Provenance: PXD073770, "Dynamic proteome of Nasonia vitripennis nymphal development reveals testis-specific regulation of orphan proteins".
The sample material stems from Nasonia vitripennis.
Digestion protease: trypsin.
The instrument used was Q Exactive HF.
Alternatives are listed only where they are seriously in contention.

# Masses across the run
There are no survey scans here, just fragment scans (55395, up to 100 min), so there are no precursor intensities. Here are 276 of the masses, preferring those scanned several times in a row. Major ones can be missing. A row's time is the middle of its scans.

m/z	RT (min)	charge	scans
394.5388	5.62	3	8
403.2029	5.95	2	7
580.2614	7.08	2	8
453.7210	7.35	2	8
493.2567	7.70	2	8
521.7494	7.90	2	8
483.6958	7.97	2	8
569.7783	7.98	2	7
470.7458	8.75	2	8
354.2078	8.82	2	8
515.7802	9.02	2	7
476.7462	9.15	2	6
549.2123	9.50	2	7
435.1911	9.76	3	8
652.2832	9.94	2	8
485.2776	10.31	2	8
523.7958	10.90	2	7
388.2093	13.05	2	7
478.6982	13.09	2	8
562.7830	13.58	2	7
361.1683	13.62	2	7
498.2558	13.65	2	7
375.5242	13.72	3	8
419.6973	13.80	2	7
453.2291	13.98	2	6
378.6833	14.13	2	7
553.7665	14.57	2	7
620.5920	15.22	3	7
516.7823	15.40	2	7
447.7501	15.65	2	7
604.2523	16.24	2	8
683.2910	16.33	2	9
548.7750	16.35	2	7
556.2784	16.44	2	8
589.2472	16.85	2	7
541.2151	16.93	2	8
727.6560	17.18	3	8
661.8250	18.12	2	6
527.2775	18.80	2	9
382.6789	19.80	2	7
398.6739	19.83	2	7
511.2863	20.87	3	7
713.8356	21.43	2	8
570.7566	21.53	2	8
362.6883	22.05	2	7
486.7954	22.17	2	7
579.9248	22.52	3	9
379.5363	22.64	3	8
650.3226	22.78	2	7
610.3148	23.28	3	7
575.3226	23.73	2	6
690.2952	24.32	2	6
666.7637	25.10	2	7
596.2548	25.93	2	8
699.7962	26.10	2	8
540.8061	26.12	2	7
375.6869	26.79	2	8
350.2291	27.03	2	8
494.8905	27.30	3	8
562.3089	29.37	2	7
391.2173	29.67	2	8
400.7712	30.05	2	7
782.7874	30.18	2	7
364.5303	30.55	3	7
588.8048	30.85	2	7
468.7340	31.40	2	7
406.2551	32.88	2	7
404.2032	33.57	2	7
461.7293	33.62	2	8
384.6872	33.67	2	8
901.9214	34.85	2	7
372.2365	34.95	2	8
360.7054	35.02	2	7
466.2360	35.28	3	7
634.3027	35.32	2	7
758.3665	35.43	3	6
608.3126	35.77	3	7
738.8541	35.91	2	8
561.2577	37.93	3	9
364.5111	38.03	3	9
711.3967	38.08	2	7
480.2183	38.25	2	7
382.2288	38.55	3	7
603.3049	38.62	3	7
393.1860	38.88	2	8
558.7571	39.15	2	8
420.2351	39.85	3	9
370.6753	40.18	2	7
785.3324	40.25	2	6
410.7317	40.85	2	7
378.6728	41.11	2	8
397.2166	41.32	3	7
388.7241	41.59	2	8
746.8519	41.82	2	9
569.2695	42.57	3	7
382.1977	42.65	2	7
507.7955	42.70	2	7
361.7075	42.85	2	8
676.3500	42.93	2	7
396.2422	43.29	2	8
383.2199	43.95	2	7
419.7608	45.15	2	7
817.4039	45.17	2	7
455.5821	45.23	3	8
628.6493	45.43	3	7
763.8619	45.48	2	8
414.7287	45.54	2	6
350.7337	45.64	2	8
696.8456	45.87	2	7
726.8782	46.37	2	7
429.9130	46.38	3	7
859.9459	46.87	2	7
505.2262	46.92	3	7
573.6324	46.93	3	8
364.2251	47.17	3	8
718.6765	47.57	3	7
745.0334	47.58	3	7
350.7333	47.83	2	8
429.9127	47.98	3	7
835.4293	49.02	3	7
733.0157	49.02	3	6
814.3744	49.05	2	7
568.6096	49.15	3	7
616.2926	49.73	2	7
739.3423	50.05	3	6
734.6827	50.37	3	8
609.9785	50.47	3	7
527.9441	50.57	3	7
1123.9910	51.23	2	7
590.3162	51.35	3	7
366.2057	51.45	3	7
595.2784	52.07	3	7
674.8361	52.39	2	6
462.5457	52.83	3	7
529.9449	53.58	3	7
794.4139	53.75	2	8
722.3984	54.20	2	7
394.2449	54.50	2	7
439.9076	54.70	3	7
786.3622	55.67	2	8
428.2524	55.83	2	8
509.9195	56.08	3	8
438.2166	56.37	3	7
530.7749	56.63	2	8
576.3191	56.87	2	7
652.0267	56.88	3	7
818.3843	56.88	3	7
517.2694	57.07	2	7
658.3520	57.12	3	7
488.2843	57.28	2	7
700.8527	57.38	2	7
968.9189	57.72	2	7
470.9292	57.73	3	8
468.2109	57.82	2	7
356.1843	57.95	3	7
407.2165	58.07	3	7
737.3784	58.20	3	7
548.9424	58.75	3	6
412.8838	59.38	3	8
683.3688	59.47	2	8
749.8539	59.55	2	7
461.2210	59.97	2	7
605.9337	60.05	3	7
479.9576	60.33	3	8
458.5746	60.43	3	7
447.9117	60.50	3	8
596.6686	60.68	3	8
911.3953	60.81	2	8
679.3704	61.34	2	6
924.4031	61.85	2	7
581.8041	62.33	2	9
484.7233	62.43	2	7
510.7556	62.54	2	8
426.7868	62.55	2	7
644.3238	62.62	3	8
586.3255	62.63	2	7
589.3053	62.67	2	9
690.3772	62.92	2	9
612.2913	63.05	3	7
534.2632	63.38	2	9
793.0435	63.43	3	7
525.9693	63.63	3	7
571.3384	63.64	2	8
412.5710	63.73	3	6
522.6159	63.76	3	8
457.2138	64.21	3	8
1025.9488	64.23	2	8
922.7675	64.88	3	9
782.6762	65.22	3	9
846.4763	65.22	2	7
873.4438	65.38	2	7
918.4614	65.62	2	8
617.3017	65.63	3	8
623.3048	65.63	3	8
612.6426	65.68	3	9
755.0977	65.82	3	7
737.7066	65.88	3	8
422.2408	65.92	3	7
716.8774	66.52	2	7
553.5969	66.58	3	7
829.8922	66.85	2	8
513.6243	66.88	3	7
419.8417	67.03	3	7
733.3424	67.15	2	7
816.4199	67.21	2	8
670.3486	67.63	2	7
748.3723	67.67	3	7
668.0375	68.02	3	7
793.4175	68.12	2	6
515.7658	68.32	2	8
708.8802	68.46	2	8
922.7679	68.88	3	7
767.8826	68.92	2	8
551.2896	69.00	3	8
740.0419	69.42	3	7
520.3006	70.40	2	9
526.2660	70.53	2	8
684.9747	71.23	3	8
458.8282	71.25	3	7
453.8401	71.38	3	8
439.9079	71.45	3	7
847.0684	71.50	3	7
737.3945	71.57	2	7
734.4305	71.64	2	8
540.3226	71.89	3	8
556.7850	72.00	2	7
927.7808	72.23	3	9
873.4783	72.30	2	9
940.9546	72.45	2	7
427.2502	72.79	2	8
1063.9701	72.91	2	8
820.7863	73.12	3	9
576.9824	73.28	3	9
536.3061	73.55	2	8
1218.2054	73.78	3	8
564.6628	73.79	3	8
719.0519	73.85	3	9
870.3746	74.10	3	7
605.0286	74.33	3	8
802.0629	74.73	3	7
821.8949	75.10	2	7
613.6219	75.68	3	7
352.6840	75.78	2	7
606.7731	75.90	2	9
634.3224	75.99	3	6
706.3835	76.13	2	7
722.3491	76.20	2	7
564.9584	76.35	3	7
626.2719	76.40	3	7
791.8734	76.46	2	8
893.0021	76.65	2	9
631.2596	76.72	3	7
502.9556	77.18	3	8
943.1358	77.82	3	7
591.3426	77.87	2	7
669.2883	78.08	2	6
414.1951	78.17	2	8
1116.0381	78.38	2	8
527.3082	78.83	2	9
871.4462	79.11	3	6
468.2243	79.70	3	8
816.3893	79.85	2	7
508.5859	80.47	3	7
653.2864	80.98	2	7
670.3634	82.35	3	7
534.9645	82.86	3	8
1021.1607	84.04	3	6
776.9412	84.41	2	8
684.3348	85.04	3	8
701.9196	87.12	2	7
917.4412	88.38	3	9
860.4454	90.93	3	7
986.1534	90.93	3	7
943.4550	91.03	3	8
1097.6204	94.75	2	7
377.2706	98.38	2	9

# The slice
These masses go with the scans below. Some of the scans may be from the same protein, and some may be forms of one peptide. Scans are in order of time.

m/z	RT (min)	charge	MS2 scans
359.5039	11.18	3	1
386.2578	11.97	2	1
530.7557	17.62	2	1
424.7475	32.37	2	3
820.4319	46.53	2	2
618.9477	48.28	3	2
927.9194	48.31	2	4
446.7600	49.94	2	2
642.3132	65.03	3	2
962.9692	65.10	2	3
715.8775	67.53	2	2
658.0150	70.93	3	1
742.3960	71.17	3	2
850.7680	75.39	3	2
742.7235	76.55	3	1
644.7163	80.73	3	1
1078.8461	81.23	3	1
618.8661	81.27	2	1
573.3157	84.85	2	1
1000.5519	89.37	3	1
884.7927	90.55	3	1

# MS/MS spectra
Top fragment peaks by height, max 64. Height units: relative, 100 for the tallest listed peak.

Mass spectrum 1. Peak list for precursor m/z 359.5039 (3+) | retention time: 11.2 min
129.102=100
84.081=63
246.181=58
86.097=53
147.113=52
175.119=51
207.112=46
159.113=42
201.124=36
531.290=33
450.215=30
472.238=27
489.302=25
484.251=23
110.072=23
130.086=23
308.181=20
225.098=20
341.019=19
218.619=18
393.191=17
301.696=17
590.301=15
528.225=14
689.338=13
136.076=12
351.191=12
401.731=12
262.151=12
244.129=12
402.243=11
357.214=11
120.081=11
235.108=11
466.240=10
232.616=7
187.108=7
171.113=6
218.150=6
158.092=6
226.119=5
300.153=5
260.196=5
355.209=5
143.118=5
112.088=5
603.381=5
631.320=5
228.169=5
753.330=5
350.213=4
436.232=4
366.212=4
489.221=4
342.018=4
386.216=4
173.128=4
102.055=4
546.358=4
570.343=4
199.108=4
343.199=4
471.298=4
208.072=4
Putative peptide: VSHGM[Oxidation]VGMSR, probability 99%
Protein: Cytosol aminopeptidase domain-containing protein (A0A7M7M2T3)
Ion assignments: [(110.072, "imm H"), (112.088, "imm R-NH3"), (158.092, "y1-NH3"), (159.113, "a2"), (175.119, "y1"), (187.108, "b2"), (262.151, "y2"), (393.191, "y3"), (450.215, "y4"), (489.221, "y9²⁺"), (528.225, "b5"), (689.338, "y7-CH4SO"), (753.330, "y7")]

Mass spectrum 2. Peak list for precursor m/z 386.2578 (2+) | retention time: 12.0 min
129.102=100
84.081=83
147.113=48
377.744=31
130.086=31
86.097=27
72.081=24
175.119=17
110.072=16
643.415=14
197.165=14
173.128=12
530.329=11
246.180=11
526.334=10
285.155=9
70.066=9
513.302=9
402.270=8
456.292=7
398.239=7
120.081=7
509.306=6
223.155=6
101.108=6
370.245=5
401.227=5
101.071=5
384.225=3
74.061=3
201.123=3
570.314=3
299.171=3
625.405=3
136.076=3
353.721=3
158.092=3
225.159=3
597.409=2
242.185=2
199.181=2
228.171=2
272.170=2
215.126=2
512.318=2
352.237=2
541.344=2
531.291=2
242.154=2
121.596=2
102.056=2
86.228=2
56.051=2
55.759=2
Putative peptide: KLQGVVK, probability 99%
Protein: Cytosol aminopeptidase domain-containing protein (A0A7M7M2T3)
Ion assignments: [(72.081, "imm V"), (84.081, "imm K-NH3"), (86.097, "imm L/I"), (101.071, "imm Q"), (101.108, "a1"), (129.102, "y1-H2O"), (130.086, "y1-NH3"), (147.113, "y1"), (225.159, "b2-NH3"), (228.171, "y2-H2O"), (242.185, "b2"), (246.180, "y2"), (285.155, "QGV internal"), (299.171, "LQG internal"), (352.237, "b3-H2O"), (370.245, "b3"), (377.744, "precursor-NH3²⁺"), (384.225, "QGVV internal"), (398.239, "LQGV internal"), (402.270, "y4"), (509.306, "b5-NH3"), (513.302, "y5-NH3"), (526.334, "b5"), (530.329, "y5"), (597.409, "a6"), (625.405, "b6"), (643.415, "y6")]

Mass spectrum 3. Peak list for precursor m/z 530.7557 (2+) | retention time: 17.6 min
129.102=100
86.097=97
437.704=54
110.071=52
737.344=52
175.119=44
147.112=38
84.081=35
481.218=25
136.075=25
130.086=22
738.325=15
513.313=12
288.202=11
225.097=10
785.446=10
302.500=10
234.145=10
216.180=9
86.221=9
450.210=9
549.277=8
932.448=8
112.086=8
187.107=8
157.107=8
Against scan 1, this peptide measures about 15.99 Da lighter. Recurring here: scan 1's b2, y1 and y4. Moved by the same mass, divided by the ion's charge: that scan's y7 to 737.344, y9²⁺ to 481.218.
Putative peptide: VSHGMVGMSR, probability 99%
Protein: Cytosol aminopeptidase domain-containing protein (A0A7M7M2T3)
Ion assignments: [(110.071, "imm H"), (112.086, "imm R-NH3"), (157.107, "y1-H2O"), (175.119, "y1"), (187.107, "b2"), (437.704, "y8²⁺"), (450.210, "y4"), (481.218, "y9²⁺"), (549.277, "y5"), (737.344, "y7")]

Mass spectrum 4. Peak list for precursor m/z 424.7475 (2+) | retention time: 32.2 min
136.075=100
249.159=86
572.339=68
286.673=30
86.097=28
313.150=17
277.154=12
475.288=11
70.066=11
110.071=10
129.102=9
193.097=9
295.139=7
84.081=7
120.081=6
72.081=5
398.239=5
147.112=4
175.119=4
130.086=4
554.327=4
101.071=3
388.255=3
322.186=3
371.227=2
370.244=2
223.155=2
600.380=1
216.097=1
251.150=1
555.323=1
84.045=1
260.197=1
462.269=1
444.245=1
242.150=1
Putative peptide: YLPSQLK, probability 99%
Protein: Cytosol aminopeptidase domain-containing protein (A0A7M7M2T3)
Ion assignments: [(70.066, "imm P"), (84.045, "imm Q-NH3"), (84.081, "imm K-NH3"), (86.097, "imm L/I"), (101.071, "imm Q"), (129.102, "y1-H2O"), (130.086, "y1-NH3"), (136.075, "imm Y"), (147.112, "y1"), (216.097, "SQ internal"), (242.150, "QL internal"), (249.159, "a2"), (260.197, "y2"), (277.154, "b2"), (286.673, "y5²⁺"), (295.139, "PSQ-H2O internal"), (313.150, "PSQ internal"), (370.244, "y3-H2O"), (371.227, "y3-NH3"), (388.255, "y3"), (475.288, "y4"), (554.327, "y5-H2O"), (572.339, "y5")]

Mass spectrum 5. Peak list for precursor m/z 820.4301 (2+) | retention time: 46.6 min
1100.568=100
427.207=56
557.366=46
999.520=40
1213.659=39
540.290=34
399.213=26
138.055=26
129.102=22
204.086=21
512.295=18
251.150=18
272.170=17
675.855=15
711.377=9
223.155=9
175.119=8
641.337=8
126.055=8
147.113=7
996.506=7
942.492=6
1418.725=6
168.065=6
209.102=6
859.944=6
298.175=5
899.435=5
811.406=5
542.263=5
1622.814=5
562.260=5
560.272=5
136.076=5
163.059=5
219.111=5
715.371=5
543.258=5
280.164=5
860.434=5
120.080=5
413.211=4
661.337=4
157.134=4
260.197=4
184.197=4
Putative peptide: AFAHITGGGLTENVPR, probability 99%
Protein: Trifunctional purine biosynthetic protein adenosine-3 (A0A7M7G3M4)
Ion assignments: [(120.080, "imm F"), (175.119, "y1"), (209.102, "AH internal"), (219.111, "b2"), (223.155, "HI-CO internal"), (251.150, "HI internal"), (272.170, "y2"), (399.213, "a4"), (427.207, "b4"), (512.295, "a5"), (540.290, "b5"), (641.337, "b6"), (675.855, "y13²⁺"), (711.377, "y14²⁺"), (715.371, "y6"), (942.492, "y9"), (999.520, "y10"), (1100.568, "y11"), (1213.659, "y12")]

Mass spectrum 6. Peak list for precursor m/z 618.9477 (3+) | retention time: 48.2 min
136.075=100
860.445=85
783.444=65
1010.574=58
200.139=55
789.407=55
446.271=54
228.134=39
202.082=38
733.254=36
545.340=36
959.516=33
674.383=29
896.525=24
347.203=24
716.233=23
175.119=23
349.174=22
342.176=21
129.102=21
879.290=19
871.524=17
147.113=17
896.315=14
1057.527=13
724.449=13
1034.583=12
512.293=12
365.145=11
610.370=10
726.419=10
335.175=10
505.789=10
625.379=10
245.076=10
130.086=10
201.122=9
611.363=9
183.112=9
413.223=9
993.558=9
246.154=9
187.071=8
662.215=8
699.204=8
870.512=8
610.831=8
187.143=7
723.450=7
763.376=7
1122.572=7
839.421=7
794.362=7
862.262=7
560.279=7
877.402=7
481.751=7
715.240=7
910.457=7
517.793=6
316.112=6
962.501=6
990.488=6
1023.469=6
Putative peptide: NSC[Carbamidomethyl]GENAYVADEVVTAR, probability 99%
Protein: Cytosol aminopeptidase domain-containing protein (A0A7M7M2T3)
Ion assignments: [(136.075, "imm Y"), (175.119, "y1"), (183.112, "VT-H2O internal"), (187.071, "GE internal"), (201.122, "VT internal"), (202.082, "b2"), (245.076, "DE internal"), (246.154, "y2"), (316.112, "ADE internal"), (347.203, "y3"), (446.271, "y4"), (545.340, "y5"), (662.215, "b6"), (674.383, "y6"), (715.240, "b7-H2O"), (716.233, "b7-NH3"), (733.254, "b7"), (789.407, "y7"), (860.445, "y8"), (879.290, "b8-NH3"), (896.315, "b8"), (959.516, "y9"), (1122.572, "y10")]
Probably co-isolated: NINLGTIVTHR (2+), giving b2 228.134, b3 342.176, y3 413.223, y4 512.293, y5 625.379, y6 726.419, y7 783.444, y8 896.525, y9 1010.574

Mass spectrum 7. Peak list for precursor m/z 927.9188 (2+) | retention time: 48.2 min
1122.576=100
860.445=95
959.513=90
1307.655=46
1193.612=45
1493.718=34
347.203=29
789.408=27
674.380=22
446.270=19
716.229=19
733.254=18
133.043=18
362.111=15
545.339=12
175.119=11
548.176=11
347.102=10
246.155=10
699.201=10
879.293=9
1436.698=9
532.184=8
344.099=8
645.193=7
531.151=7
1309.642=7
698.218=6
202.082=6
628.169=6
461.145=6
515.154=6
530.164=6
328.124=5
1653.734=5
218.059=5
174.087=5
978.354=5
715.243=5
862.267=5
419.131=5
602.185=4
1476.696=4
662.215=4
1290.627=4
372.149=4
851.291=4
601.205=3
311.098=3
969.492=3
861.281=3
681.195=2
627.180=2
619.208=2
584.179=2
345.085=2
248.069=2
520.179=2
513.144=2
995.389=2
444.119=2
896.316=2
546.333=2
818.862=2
The same neutral mass as scan 6, at another charge and at about the same time. Shared peaks include that scan's y3, y4, y5, y6, y7, y8, y9 and y10.
Putative peptide: NSC[Carbamidomethyl]GENAYVADEVVTAR, probability 99%
Protein: Cytosol aminopeptidase domain-containing protein (A0A7M7M2T3)
Ion assignments: [(133.043, "imm C(cam)"), (174.087, "a2"), (175.119, "y1"), (202.082, "b2"), (218.059, "C[Carbamidomethyl]G internal"), (246.155, "y2"), (248.069, "SC[Carbamidomethyl] internal"), (344.099, "b3-H2O"), (345.085, "b3-NH3"), (347.102, "C[Carbamidomethyl]GE internal"), (347.203, "y3"), (362.111, "b3"), (372.149, "GENA internal"), (419.131, "b4"), (446.270, "y4"), (461.145, "C[Carbamidomethyl]GEN internal"), (520.179, "a5"), (530.164, "b5-H2O"), (531.151, "b5-NH3"), (545.339, "y5"), (548.176, "b5"), (645.193, "b6-NH3"), (662.215, "b6"), (674.380, "y6"), (715.243, "b7-H2O"), (716.229, "b7-NH3"), (733.254, "b7"), (789.408, "y7"), (818.862, "y15-NH3²⁺"), (860.445, "y8"), (879.293, "b8-NH3"), (896.316, "b8"), (959.513, "y9"), (978.354, "b9-NH3"), (995.389, "b9"), (1122.576, "y10"), (1193.612, "y11"), (1290.627, "y12-NH3"), (1307.655, "y12"), (1436.698, "y13"), (1476.696, "y14-NH3"), (1493.718, "y14")]

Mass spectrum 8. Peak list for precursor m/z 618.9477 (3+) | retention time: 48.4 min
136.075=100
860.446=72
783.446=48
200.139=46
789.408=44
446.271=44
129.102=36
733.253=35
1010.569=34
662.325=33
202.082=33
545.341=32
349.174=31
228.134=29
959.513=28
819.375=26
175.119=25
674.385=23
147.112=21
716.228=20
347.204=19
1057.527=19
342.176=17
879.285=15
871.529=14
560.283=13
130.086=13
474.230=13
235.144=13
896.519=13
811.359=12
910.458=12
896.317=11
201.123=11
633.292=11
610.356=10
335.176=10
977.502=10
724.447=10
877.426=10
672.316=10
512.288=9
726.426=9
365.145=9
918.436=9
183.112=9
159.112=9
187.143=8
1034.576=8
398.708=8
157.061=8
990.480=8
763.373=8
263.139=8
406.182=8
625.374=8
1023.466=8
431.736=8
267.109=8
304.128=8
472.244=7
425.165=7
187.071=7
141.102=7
The same precursor as scan 6 and at about the same time. Shared peaks include scan 6's y1, y3, y4, y5, y6, y7, y8 and y9.
Putative peptide: NSC[Carbamidomethyl]GENAYVADEVVTAR, probability 99%
Protein: Cytosol aminopeptidase domain-containing protein (A0A7M7M2T3)
Ion assignments: [(136.075, "imm Y"), (175.119, "y1"), (183.112, "VT-H2O internal"), (187.071, "GE internal"), (201.123, "VT internal"), (202.082, "b2"), (235.144, "YV-CO internal"), (263.139, "YV internal"), (347.204, "y3"), (446.271, "y4"), (545.341, "y5"), (674.385, "y6"), (716.228, "b7-NH3"), (733.253, "b7"), (789.408, "y7"), (860.446, "y8"), (879.285, "b8-NH3"), (896.317, "b8"), (959.513, "y9")]
Probably co-isolated: NINLGTIVTHR (2+), giving b2 228.134, b3 342.176, y5 625.374, y6 726.426, y7 783.446, y9 1010.569

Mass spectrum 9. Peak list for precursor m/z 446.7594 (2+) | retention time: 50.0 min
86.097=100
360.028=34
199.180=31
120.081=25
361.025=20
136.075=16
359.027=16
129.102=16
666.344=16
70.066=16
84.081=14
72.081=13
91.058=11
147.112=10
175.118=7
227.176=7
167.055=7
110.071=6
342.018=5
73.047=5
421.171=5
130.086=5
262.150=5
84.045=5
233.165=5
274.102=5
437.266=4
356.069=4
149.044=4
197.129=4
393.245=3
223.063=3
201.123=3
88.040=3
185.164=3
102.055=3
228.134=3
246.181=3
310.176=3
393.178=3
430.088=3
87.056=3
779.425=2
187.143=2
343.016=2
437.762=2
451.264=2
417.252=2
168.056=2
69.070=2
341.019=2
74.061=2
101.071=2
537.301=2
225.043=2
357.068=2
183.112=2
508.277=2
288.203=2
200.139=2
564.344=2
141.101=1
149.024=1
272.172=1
Putative peptide: ILSADFVK, probability 99%
Protein: Trifunctional purine biosynthetic protein adenosine-3 (A0A7M7G3M4)
Ion assignments: [(72.081, "imm V"), (84.081, "imm K-NH3"), (86.097, "imm L/I"), (88.040, "imm D"), (120.081, "imm F"), (129.102, "y1-H2O"), (130.086, "y1-NH3"), (147.112, "y1"), (183.112, "LS-H2O internal"), (199.180, "a2"), (201.123, "LS internal"), (227.176, "b2"), (246.181, "y2"), (274.102, "SAD internal"), (393.245, "y3"), (421.171, "SADF internal"), (437.762, "precursor-H2O²⁺"), (508.277, "y4"), (666.344, "y6"), (779.425, "y7")]

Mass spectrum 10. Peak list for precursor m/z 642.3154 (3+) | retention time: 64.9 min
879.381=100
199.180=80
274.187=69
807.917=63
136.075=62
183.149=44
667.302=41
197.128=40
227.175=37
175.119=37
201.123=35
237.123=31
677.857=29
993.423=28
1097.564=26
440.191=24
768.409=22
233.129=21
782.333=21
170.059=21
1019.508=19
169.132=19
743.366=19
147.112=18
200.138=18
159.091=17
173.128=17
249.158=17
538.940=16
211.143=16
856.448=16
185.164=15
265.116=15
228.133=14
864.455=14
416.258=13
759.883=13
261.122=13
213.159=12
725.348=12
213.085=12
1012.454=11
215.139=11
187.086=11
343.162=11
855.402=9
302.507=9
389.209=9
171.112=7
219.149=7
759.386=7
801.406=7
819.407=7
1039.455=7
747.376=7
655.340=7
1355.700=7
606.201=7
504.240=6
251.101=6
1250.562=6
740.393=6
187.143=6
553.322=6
Putative peptide: LIYSPTGSINPDYDDVR, probability 99%
Protein: Cytosol aminopeptidase domain-containing protein (A0A7M7M2T3)
Ion assignments: [(136.075, "imm Y"), (175.119, "y1"), (199.180, "a2"), (227.175, "b2"), (274.187, "y2"), (343.162, "SPTG internal"), (389.209, "y3"), (440.191, "y7²⁺"), (504.240, "y4"), (606.201, "PDYDD internal"), (667.302, "y5"), (782.333, "y6"), (801.406, "b8-H2O"), (879.381, "y7"), (993.423, "y8"), (1250.562, "y11")]

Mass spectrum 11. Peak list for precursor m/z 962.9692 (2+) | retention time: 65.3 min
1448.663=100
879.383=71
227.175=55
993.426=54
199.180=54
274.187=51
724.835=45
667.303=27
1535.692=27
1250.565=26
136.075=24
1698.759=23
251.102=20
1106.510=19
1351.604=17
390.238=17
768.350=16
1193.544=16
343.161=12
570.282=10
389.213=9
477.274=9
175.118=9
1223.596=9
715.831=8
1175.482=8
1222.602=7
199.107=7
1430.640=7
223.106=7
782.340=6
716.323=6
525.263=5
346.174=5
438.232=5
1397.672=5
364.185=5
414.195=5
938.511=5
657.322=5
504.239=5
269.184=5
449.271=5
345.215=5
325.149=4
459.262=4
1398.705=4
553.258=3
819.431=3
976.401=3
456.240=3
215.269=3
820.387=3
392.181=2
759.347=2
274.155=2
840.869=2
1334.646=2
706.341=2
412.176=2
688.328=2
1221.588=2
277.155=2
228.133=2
The same neutral mass as scan 10, at another charge and at about the same time. Recurring here: that scan's y1, y2, y3, y4, y5, y7, y8 and y11.
Putative peptide: LIYSPTGSINPDYDDVR, probability 99%
Protein: Cytosol aminopeptidase domain-containing protein (A0A7M7M2T3)
Ion assignments: [(136.075, "imm Y"), (175.118, "y1"), (199.107, "PT internal"), (199.180, "a2"), (223.106, "YS-CO internal"), (227.175, "b2"), (228.133, "IN internal"), (251.102, "YS internal"), (274.187, "y2"), (277.155, "IY internal"), (343.161, "SPTG internal"), (346.174, "IYS-H2O internal"), (364.185, "IYS internal"), (389.213, "y3"), (390.238, "b3"), (459.262, "b4-H2O"), (477.274, "b4"), (504.239, "y4"), (667.303, "y5"), (715.831, "y13-H2O²⁺"), (716.323, "y13-NH3²⁺"), (724.835, "y13²⁺"), (759.347, "y14-H2O²⁺"), (768.350, "y14²⁺"), (819.431, "b8"), (840.869, "y15-H2O²⁺"), (879.383, "y7"), (976.401, "y8-NH3"), (993.426, "y8"), (1106.510, "y9"), (1193.544, "y10"), (1250.565, "y11"), (1351.604, "y12"), (1430.640, "y13-H2O"), (1448.663, "y13"), (1535.692, "y14"), (1698.759, "y15")]

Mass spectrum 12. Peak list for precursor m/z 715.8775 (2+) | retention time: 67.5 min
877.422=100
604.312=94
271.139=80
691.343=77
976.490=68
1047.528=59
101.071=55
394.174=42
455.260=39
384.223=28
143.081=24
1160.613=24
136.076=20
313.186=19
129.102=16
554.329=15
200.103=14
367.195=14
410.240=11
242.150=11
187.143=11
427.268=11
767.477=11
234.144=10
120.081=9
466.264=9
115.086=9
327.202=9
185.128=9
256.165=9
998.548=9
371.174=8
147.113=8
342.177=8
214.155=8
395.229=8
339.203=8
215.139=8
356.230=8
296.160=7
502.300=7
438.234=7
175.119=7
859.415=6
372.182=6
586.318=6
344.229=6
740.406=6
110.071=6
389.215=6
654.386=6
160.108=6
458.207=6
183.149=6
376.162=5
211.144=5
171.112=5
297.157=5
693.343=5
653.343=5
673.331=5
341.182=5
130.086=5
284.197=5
Putative peptide: AAQLAVWSPIC[Carbamidomethyl]SK, probability 99%
Protein: Cytosol aminopeptidase domain-containing protein (A0A7M7M2T3)
Ion assignments: [(101.071, "imm Q"), (115.086, "a2"), (129.102, "y1-H2O"), (130.086, "y1-NH3"), (143.081, "b2"), (147.113, "y1"), (171.112, "AV internal"), (183.149, "PI-CO internal"), (185.128, "LA internal"), (200.103, "AQ internal"), (211.144, "PI internal"), (214.155, "QL-CO internal"), (234.144, "y2"), (242.150, "QL internal"), (271.139, "b3"), (284.197, "LAV internal"), (313.186, "AQL internal"), (356.230, "a4"), (367.195, "b4-NH3"), (371.174, "WSP internal"), (376.162, "y3-H2O"), (384.223, "b4"), (394.174, "y3"), (427.268, "a5"), (438.234, "b5-NH3"), (455.260, "b5"), (458.207, "SPIC[Carbamidomethyl] internal"), (554.329, "b6"), (604.312, "y5"), (673.331, "y6-H2O"), (691.343, "y6"), (740.406, "b7"), (859.415, "y7-H2O"), (877.422, "y7"), (976.490, "y8"), (1047.528, "y9"), (1160.613, "y10")]

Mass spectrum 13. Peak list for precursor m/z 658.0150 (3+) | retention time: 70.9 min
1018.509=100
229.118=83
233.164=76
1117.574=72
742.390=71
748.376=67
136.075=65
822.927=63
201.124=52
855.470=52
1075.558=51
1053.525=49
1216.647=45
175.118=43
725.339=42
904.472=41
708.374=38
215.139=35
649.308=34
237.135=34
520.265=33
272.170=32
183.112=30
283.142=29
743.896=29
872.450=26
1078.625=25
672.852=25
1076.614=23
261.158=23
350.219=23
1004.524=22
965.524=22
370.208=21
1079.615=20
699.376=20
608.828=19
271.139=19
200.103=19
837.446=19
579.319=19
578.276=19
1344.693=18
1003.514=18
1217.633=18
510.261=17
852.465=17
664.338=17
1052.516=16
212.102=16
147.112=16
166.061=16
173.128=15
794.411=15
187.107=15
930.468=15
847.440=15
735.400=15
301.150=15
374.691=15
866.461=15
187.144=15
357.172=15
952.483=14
Putative peptide: LDVGTAAQVVNGVVEGC[Carbamidomethyl]KR, probability 99%
Protein: Trifunctional purine biosynthetic protein adenosine-3 (A0A7M7G3M4)
Ion assignments: [(175.118, "y1"), (200.103, "AQ internal"), (201.124, "a2"), (229.118, "b2"), (271.139, "AAQ internal"), (301.150, "GTAA internal"), (370.208, "AAQV internal"), (374.691, "y6²⁺"), (520.265, "y4"), (608.828, "y11²⁺"), (649.308, "y5"), (664.338, "y12-NH3²⁺"), (672.852, "y12²⁺"), (699.376, "y13-H2O²⁺"), (708.374, "y13²⁺"), (743.896, "y14²⁺"), (748.376, "y6"), (794.411, "y15²⁺"), (822.927, "y16²⁺"), (837.446, "b9-H2O"), (847.440, "y7"), (872.450, "y17²⁺"), (904.472, "y8"), (1018.509, "y9"), (1117.574, "y10"), (1216.647, "y11"), (1344.693, "y12")]

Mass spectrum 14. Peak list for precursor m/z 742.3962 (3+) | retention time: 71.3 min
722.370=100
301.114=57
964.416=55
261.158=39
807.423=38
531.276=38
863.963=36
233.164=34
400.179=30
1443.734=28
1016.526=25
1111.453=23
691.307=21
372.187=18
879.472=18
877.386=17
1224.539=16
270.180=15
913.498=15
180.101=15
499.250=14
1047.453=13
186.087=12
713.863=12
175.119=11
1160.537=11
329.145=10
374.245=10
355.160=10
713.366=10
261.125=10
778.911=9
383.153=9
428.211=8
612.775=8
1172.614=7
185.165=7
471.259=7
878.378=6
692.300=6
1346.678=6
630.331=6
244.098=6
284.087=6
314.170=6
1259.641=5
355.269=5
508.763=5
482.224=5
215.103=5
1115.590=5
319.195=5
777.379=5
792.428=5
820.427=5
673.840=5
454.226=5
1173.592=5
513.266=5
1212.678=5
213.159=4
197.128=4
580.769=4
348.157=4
Putative peptide: ANDVVIGLPSSGVHSNGFSLVR, probability 99%
Protein: Trifunctional purine biosynthetic protein adenosine-3 (A0A7M7G3M4)
Ion assignments: [(175.119, "y1"), (185.165, "VI-CO internal"), (186.087, "b2"), (213.159, "VI internal"), (215.103, "DV internal"), (270.180, "VIG internal"), (284.087, "b3-NH3"), (301.114, "b3"), (314.170, "DVV internal"), (329.145, "NDV internal"), (372.187, "a4"), (383.153, "b4-NH3"), (400.179, "b4"), (428.211, "NDVV internal"), (471.259, "a5"), (482.224, "b5-NH3"), (499.250, "b5"), (508.763, "y9²⁺"), (630.331, "y12²⁺"), (673.840, "y13²⁺"), (713.366, "y14-H2O²⁺"), (713.863, "y14-NH3²⁺"), (722.370, "y14²⁺"), (778.911, "y15²⁺"), (792.428, "y7"), (807.423, "y16²⁺"), (863.963, "y17²⁺"), (879.472, "y8"), (913.498, "y18²⁺"), (1016.526, "y9"), (1115.590, "y10"), (1172.614, "y11"), (1259.641, "y12"), (1346.678, "y13"), (1443.734, "y14")]
Probably co-isolated: LFLM[Oxidation]SWC[Carbamidomethyl]PDTAK (2+), giving b2 261.158, y3 319.195, b3 374.245, y5 531.276, y6 691.307, y7 877.386, y8 964.416, y9 1111.453, y10 1224.539

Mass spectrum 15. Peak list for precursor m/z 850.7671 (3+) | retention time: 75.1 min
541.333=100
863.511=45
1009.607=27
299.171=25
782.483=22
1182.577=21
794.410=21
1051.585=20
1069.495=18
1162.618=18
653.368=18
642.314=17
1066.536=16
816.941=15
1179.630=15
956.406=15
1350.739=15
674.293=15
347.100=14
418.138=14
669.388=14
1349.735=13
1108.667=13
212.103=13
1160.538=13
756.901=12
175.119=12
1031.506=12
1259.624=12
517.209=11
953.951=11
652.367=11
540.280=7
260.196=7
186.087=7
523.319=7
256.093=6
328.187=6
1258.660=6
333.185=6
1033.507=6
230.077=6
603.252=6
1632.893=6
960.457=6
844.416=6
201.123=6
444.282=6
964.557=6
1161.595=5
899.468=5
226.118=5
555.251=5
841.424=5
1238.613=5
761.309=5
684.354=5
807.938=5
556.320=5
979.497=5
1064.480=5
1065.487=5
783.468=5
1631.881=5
Putative peptide: DKC[Carbamidomethyl]GAAASVGFM[Oxidation]QTVNLLQPPTVK isolated at M+2, probability 75% / DKC[Carbamidomethyl]GAAASVGFM[Oxidation]Q[Deamidated]TVNLLQPPTVK isolated at M+1, probability 10%
Protein: Cytosol aminopeptidase domain-containing protein (A0A7M7M2T3)
Ion assignments for the leading candidate: [(226.118, "b2-H2O"), (444.282, "y4"), (523.319, "y5-H2O"), (541.333, "y5"), (603.252, "b6"), (652.367, "y6-NH3"), (653.368, "y6-NH3 M+1"), (669.388, "y6"), (674.293, "b7"), (761.309, "b8"), (782.483, "y7"), (807.938, "y14-NH3²⁺"), (844.416, "precursor-NH3³⁺"), (1009.607, "y9"), (1064.480, "b11"), (1065.487, "b11 M+1"), (1108.667, "y10"), (1631.881, "y14"), (1632.893, "y14 M+1")]

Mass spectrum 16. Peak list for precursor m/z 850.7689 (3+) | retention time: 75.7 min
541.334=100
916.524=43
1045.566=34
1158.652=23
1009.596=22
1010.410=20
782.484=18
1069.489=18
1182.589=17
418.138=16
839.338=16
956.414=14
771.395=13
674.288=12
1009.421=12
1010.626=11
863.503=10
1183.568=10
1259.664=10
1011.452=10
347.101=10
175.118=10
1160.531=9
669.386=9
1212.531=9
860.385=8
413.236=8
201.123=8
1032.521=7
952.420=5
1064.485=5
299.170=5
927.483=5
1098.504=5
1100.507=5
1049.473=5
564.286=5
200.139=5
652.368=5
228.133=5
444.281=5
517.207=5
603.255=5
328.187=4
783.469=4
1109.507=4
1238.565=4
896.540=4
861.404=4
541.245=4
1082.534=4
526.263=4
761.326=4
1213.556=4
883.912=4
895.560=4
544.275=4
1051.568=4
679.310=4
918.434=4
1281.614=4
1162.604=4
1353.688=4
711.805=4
Putative peptide: DKC[Carbamidomethyl]GAAASVGFM[Oxidation]QTVNLLQPPTVK isolated at M+2, probability 90%
Protein: Cytosol aminopeptidase domain-containing protein (A0A7M7M2T3)
Ion assignments: [(444.281, "y4"), (541.334, "y5"), (603.255, "b6"), (652.368, "y6-NH3"), (669.386, "y6"), (674.288, "b7"), (711.805, "b14-H2O²⁺"), (761.326, "b8"), (782.484, "y7"), (860.385, "b9"), (883.912, "b17²⁺"), (895.560, "y8"), (1009.596, "y9"), (1064.485, "b11")]

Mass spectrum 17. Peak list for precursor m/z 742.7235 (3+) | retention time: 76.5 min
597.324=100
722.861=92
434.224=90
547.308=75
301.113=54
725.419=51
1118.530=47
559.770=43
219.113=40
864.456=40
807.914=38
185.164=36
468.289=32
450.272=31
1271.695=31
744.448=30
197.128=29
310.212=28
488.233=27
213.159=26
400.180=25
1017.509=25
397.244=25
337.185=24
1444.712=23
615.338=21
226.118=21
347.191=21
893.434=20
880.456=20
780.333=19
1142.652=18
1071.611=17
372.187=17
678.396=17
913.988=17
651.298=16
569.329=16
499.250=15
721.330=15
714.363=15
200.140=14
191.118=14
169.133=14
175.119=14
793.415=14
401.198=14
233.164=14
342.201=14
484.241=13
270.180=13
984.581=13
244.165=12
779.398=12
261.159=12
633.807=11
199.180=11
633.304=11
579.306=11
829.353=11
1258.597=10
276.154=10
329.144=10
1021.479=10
Relative to scan 14, this peptide measures about 0.98 Da heavier. Shared peaks include that scan's b3, b4, b5 and y1. Shifted by that mass, divided by the ion's charge: scan 14's y7 to 793.415, y8 to 880.456, y9 to 1017.509, y14 to 1444.712, y14²⁺ to 722.861.
Putative peptide: ANDVVIGLPSSGVHSN[Deamidated]GFSLVR, probability 98%
Protein: Trifunctional purine biosynthetic protein adenosine-3 (A0A7M7G3M4)
Ion assignments: [(175.119, "y1"), (270.180, "VIG internal"), (301.113, "b3"), (329.144, "NDV internal"), (372.187, "a4"), (400.180, "b4"), (499.250, "b5"), (678.396, "y6"), (722.861, "y14²⁺"), (779.398, "y15²⁺"), (793.415, "y7"), (807.914, "y16²⁺"), (864.456, "y17²⁺"), (880.456, "y8"), (913.988, "y18²⁺"), (1017.509, "y9"), (1444.712, "y14")]

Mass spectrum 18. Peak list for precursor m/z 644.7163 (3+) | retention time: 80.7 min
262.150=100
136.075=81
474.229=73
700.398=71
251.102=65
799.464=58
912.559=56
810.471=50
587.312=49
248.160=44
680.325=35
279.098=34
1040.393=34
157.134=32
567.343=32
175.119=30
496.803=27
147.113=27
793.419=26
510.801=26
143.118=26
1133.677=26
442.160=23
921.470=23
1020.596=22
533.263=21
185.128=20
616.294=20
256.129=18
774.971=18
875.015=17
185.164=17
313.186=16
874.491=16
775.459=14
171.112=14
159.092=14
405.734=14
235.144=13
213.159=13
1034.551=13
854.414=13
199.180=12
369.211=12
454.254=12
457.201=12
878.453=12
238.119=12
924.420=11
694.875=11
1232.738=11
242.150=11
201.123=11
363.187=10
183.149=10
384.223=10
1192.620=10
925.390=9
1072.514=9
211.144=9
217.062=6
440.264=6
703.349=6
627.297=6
Putative peptide: ALQAGVRNPLLVLLPDSR, probability 99%
Protein: Cytosol aminopeptidase domain-containing protein (A0A7M7M2T3)
Ion assignments: [(157.134, "a2"), (175.119, "y1"), (183.149, "PL-CO internal"), (185.128, "b2"), (185.164, "LV-CO internal"), (211.144, "PL internal"), (213.159, "LV internal"), (242.150, "LQ internal"), (262.150, "y2"), (313.186, "b3"), (384.223, "b4"), (405.734, "b8²⁺"), (454.254, "b9²⁺"), (457.201, "y4-NH3"), (474.229, "y4"), (510.801, "b10²⁺"), (567.343, "b11²⁺"), (587.312, "y5"), (700.398, "y6"), (774.971, "y14²⁺"), (793.419, "b8-NH3"), (799.464, "y7"), (912.559, "y8"), (1020.596, "b10"), (1133.677, "b11"), (1232.738, "b12")]

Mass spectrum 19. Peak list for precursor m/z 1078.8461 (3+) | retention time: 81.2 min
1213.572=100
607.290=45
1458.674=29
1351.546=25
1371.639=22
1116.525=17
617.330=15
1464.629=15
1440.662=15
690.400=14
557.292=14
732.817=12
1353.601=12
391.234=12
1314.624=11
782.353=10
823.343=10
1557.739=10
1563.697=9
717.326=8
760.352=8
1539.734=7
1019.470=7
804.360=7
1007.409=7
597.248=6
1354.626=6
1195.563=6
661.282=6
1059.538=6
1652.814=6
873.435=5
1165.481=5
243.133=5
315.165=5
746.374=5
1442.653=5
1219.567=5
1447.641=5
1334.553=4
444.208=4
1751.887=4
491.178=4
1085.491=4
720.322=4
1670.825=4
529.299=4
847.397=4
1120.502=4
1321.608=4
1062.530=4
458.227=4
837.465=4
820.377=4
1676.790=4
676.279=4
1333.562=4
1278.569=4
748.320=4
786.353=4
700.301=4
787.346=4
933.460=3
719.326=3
Putative peptide: IETNVC[Carbamidomethyl]SPDYDGIVLVSGTPPGSEEPEPFK isolated at M+1, probability 99%
Protein: Cytosol aminopeptidase domain-containing protein (A0A7M7M2T3)
Ion assignments: [(243.133, "b2"), (315.165, "TNV internal"), (391.234, "y3"), (444.208, "ETNV internal"), (458.227, "b4"), (491.178, "PDYD internal"), (529.299, "a5"), (557.292, "b5"), (597.248, "PPGSEE internal"), (607.290, "y11²⁺"), (617.330, "y5"), (661.282, "PDYDGI internal"), (700.301, "b6-NH3"), (717.326, "b6"), (746.374, "y6"), (786.353, "b7-H2O"), (804.360, "b7"), (1019.470, "y9"), (1116.525, "y10"), (1195.563, "y11-H2O"), (1213.572, "y11"), (1314.624, "y12"), (1351.546, "b12"), (1354.626, "y13-NH3"), (1371.639, "y13"), (1440.662, "y14-H2O"), (1458.674, "y14"), (1464.629, "b13"), (1539.734, "y15-H2O"), (1557.739, "y15"), (1563.697, "b14"), (1652.814, "y16-H2O"), (1670.825, "y16"), (1676.790, "b15"), (1751.887, "y17-H2O")]

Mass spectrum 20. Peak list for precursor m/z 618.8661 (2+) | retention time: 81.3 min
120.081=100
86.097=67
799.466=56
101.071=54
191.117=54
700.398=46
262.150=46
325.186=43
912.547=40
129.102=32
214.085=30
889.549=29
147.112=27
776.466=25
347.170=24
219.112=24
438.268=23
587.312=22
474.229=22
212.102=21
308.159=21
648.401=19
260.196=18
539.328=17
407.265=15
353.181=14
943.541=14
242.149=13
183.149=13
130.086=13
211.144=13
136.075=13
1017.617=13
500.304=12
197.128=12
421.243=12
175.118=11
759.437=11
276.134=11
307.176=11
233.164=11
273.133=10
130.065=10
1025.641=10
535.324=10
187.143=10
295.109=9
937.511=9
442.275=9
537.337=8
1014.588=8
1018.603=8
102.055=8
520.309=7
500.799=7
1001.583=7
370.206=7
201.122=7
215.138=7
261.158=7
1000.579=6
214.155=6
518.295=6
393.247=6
Relative to scan 18, the neutral mass is about 695.41 Da lighter. The peaks in common include that scan's y1, y2, y4, y5, y6, y7 and y8. Moved by the same mass: that scan's b10 to 325.186 (b3 here), b11 to 438.268 (b4 here), b12 to 537.337 (b5 here).
Putative peptide: NPLLVLLPDSR, probability 90%
Protein: Cytosol aminopeptidase domain-containing protein (A0A7M7M2T3)
Ion assignments: [(86.097, "imm L/I"), (175.118, "y1"), (212.102, "b2"), (262.150, "y2"), (307.176, "b3-H2O"), (308.159, "b3-NH3"), (325.186, "b3"), (421.243, "b4-NH3"), (438.268, "b4"), (474.229, "y4"), (520.309, "b5-NH3"), (537.337, "b5"), (587.312, "y5"), (700.398, "y6"), (799.466, "y7"), (912.547, "y8"), (1025.641, "y9")]

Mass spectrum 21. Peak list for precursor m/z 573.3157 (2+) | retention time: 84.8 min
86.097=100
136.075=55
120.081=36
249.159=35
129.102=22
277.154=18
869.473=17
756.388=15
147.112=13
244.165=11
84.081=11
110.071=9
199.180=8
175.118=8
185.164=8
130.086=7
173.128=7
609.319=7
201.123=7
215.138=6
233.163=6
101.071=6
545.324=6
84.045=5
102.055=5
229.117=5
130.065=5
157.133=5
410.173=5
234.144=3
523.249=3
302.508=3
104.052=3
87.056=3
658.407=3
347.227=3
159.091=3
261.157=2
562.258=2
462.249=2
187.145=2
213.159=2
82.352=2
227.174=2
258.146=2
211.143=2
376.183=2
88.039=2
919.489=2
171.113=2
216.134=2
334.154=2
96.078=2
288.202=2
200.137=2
Putative peptide: YLIFFDLSK, probability 99%
Protein: Choline transporter-like protein (100118759, A0A7M7G7M6)
Ion assignments: [(84.081, "imm K-NH3"), (86.097, "imm L/I"), (88.039, "imm D"), (120.081, "imm F"), (129.102, "y1-H2O"), (130.086, "y1-NH3"), (136.075, "imm Y"), (147.112, "y1"), (173.128, "LS-CO internal"), (199.180, "LI-CO internal"), (201.123, "LS internal"), (216.134, "y2-H2O"), (227.174, "LI internal"), (229.117, "DL internal"), (233.163, "IF-CO internal"), (234.144, "y2"), (249.159, "a2"), (261.157, "IF internal"), (277.154, "b2"), (347.227, "y3"), (376.183, "FDL internal"), (462.249, "y4"), (523.249, "IFFD internal"), (609.319, "y5"), (756.388, "y6"), (869.473, "y7")]

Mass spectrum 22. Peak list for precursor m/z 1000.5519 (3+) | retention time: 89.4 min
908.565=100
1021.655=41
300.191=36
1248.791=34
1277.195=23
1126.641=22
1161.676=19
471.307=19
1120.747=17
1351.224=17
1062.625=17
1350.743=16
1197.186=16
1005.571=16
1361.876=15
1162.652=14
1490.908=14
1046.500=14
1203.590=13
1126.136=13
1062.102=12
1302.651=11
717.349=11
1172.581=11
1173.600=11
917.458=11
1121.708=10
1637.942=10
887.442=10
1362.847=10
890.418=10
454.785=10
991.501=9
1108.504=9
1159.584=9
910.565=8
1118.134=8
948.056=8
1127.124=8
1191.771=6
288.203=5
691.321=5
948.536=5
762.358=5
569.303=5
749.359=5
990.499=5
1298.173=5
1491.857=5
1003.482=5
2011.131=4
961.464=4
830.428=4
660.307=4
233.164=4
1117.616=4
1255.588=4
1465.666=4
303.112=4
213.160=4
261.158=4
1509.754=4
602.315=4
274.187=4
Putative peptide: SVLFC[Carbamidomethyl]AAQIDSGLFELGAVLPINLPAKR, probability 99%
Protein: Cytosol aminopeptidase domain-containing protein (A0A7M7M2T3)
Ion assignments: [(213.160, "VL internal"), (233.164, "LF-CO internal"), (261.158, "LF internal"), (300.191, "b3"), (303.112, "C[Carbamidomethyl]AA internal"), (454.785, "y8²⁺"), (471.307, "y4"), (660.307, "b6-H2O"), (749.359, "b7"), (908.565, "y8"), (948.056, "y18²⁺"), (990.499, "b9"), (1005.571, "y19²⁺"), (1021.655, "y9"), (1062.102, "y20²⁺"), (1117.616, "y21-NH3²⁺"), (1126.136, "y21²⁺"), (1126.641, "y21²⁺ M+1"), (1161.676, "y22²⁺"), (1191.771, "y11"), (1197.186, "y23²⁺"), (1248.791, "y12"), (1277.195, "y24²⁺"), (1350.743, "y25²⁺"), (1361.876, "y13"), (1490.908, "y14"), (1509.754, "b14"), (1637.942, "y15")]

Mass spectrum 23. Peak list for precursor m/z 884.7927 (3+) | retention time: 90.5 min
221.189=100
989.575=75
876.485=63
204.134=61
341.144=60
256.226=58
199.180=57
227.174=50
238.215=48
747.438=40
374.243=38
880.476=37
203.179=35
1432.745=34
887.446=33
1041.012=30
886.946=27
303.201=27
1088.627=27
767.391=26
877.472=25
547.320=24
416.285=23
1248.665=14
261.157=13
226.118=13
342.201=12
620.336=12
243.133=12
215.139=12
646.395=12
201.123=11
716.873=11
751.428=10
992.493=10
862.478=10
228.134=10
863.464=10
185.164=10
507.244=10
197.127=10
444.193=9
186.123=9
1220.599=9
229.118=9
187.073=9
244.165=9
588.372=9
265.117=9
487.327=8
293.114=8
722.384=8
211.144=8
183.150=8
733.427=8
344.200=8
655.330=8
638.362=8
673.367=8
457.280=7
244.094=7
Putative peptide: IIFLTYEPQDPSC[Carbamidomethyl]VLETVMLVGK, probability 99%
Protein: Cytosol aminopeptidase domain-containing protein (A0A7M7M2T3)
Ion assignments: [(186.123, "y2-H2O"), (197.127, "LT-H2O internal"), (199.180, "a2"), (201.123, "TV internal"), (204.134, "y2"), (215.139, "LT internal"), (226.118, "PQ internal"), (227.174, "b2"), (243.133, "LE internal"), (261.157, "IF internal"), (265.117, "TY internal"), (293.114, "YE internal"), (303.201, "y3"), (341.144, "PQD internal"), (342.201, "VLE internal"), (344.200, "VML internal"), (374.243, "b3"), (416.285, "y4"), (487.327, "b4"), (507.244, "LTYE internal"), (547.320, "y5"), (588.372, "b5"), (646.395, "y6"), (716.873, "y13²⁺"), (733.427, "b6-H2O"), (747.438, "y7"), (751.428, "b6"), (862.478, "b7-H2O"), (876.485, "y8"), (880.476, "b7"), (886.946, "y16²⁺"), (887.446, "y16²⁺ M+1"), (989.575, "y9"), (1088.627, "y10"), (1220.599, "b10"), (1248.665, "y11"), (1432.745, "y13")]

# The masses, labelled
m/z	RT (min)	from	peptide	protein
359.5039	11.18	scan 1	VSHGM[Oxidation]VGMSR	Cytosol aminopeptidase domain-containing protein (A0A7M7M2T3)
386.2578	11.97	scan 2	KLQGVVK	Cytosol aminopeptidase domain-containing protein (A0A7M7M2T3)
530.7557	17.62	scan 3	VSHGMVGMSR	Cytosol aminopeptidase domain-containing protein (A0A7M7M2T3)
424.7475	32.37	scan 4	YLPSQLK	Cytosol aminopeptidase domain-containing protein (A0A7M7M2T3)
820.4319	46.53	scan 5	AFAHITGGGLTENVPR	Trifunctional purine biosynthetic protein adenosine-3 (A0A7M7G3M4)
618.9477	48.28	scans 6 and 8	NSC[Carbamidomethyl]GENAYVADEVVTAR	Cytosol aminopeptidase domain-containing protein (A0A7M7M2T3)
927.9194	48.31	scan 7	NSC[Carbamidomethyl]GENAYVADEVVTAR	Cytosol aminopeptidase domain-containing protein (A0A7M7M2T3)
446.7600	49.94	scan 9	ILSADFVK	Trifunctional purine biosynthetic protein adenosine-3 (A0A7M7G3M4)
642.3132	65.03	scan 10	LIYSPTGSINPDYDDVR	Cytosol aminopeptidase domain-containing protein (A0A7M7M2T3)
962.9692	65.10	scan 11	LIYSPTGSINPDYDDVR	Cytosol aminopeptidase domain-containing protein (A0A7M7M2T3)
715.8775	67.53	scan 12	AAQLAVWSPIC[Carbamidomethyl]SK	Cytosol aminopeptidase domain-containing protein (A0A7M7M2T3)
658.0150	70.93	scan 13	LDVGTAAQVVNGVVEGC[Carbamidomethyl]KR	Trifunctional purine biosynthetic protein adenosine-3 (A0A7M7G3M4)
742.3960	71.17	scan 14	ANDVVIGLPSSGVHSNGFSLVR	Trifunctional purine biosynthetic protein adenosine-3 (A0A7M7G3M4)
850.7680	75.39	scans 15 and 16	DKC[Carbamidomethyl]GAAASVGFM[Oxidation]QTVNLLQPPTVK isolated at M+2	Cytosol aminopeptidase domain-containing protein (A0A7M7M2T3)
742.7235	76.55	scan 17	ANDVVIGLPSSGVHSN[Deamidated]GFSLVR	Trifunctional purine biosynthetic protein adenosine-3 (A0A7M7G3M4)
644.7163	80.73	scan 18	ALQAGVRNPLLVLLPDSR	Cytosol aminopeptidase domain-containing protein (A0A7M7M2T3)
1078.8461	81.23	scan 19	IETNVC[Carbamidomethyl]SPDYDGIVLVSGTPPGSEEPEPFK isolated at M+1	Cytosol aminopeptidase domain-containing protein (A0A7M7M2T3)
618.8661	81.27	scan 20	NPLLVLLPDSR	Cytosol aminopeptidase domain-containing protein (A0A7M7M2T3)
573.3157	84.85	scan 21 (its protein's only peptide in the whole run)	YLIFFDLSK	Choline transporter-like protein (A0A7M7G7M6) (rests on one peptide)
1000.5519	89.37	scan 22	SVLFC[Carbamidomethyl]AAQIDSGLFELGAVLPINLPAKR	Cytosol aminopeptidase domain-containing protein (A0A7M7M2T3)
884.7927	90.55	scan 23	IIFLTYEPQDPSC[Carbamidomethyl]VLETVMLVGK	Cytosol aminopeptidase domain-containing protein (A0A7M7M2T3)

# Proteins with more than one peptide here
- Scans 1, 2, 3, 4, 6, 7, 8, 10, 11, 12, 15, 16, 18, 19, 20, 22 and 23: 12 peptides of Cytosol aminopeptidase domain-containing protein (A0A7M7M2T3). These scans cover residues 75-156, 169-186, 219-238, 314-336, 349-382 and 392-408 of its 659 residues.
- Scans 5, 9, 13, 14 and 17: 4 peptides of Trifunctional purine biosynthetic protein adenosine-3 (A0A7M7G3M4). These scans cover residues 548-566, 612-633, 682-697 and 900-907 of its 1010 residues.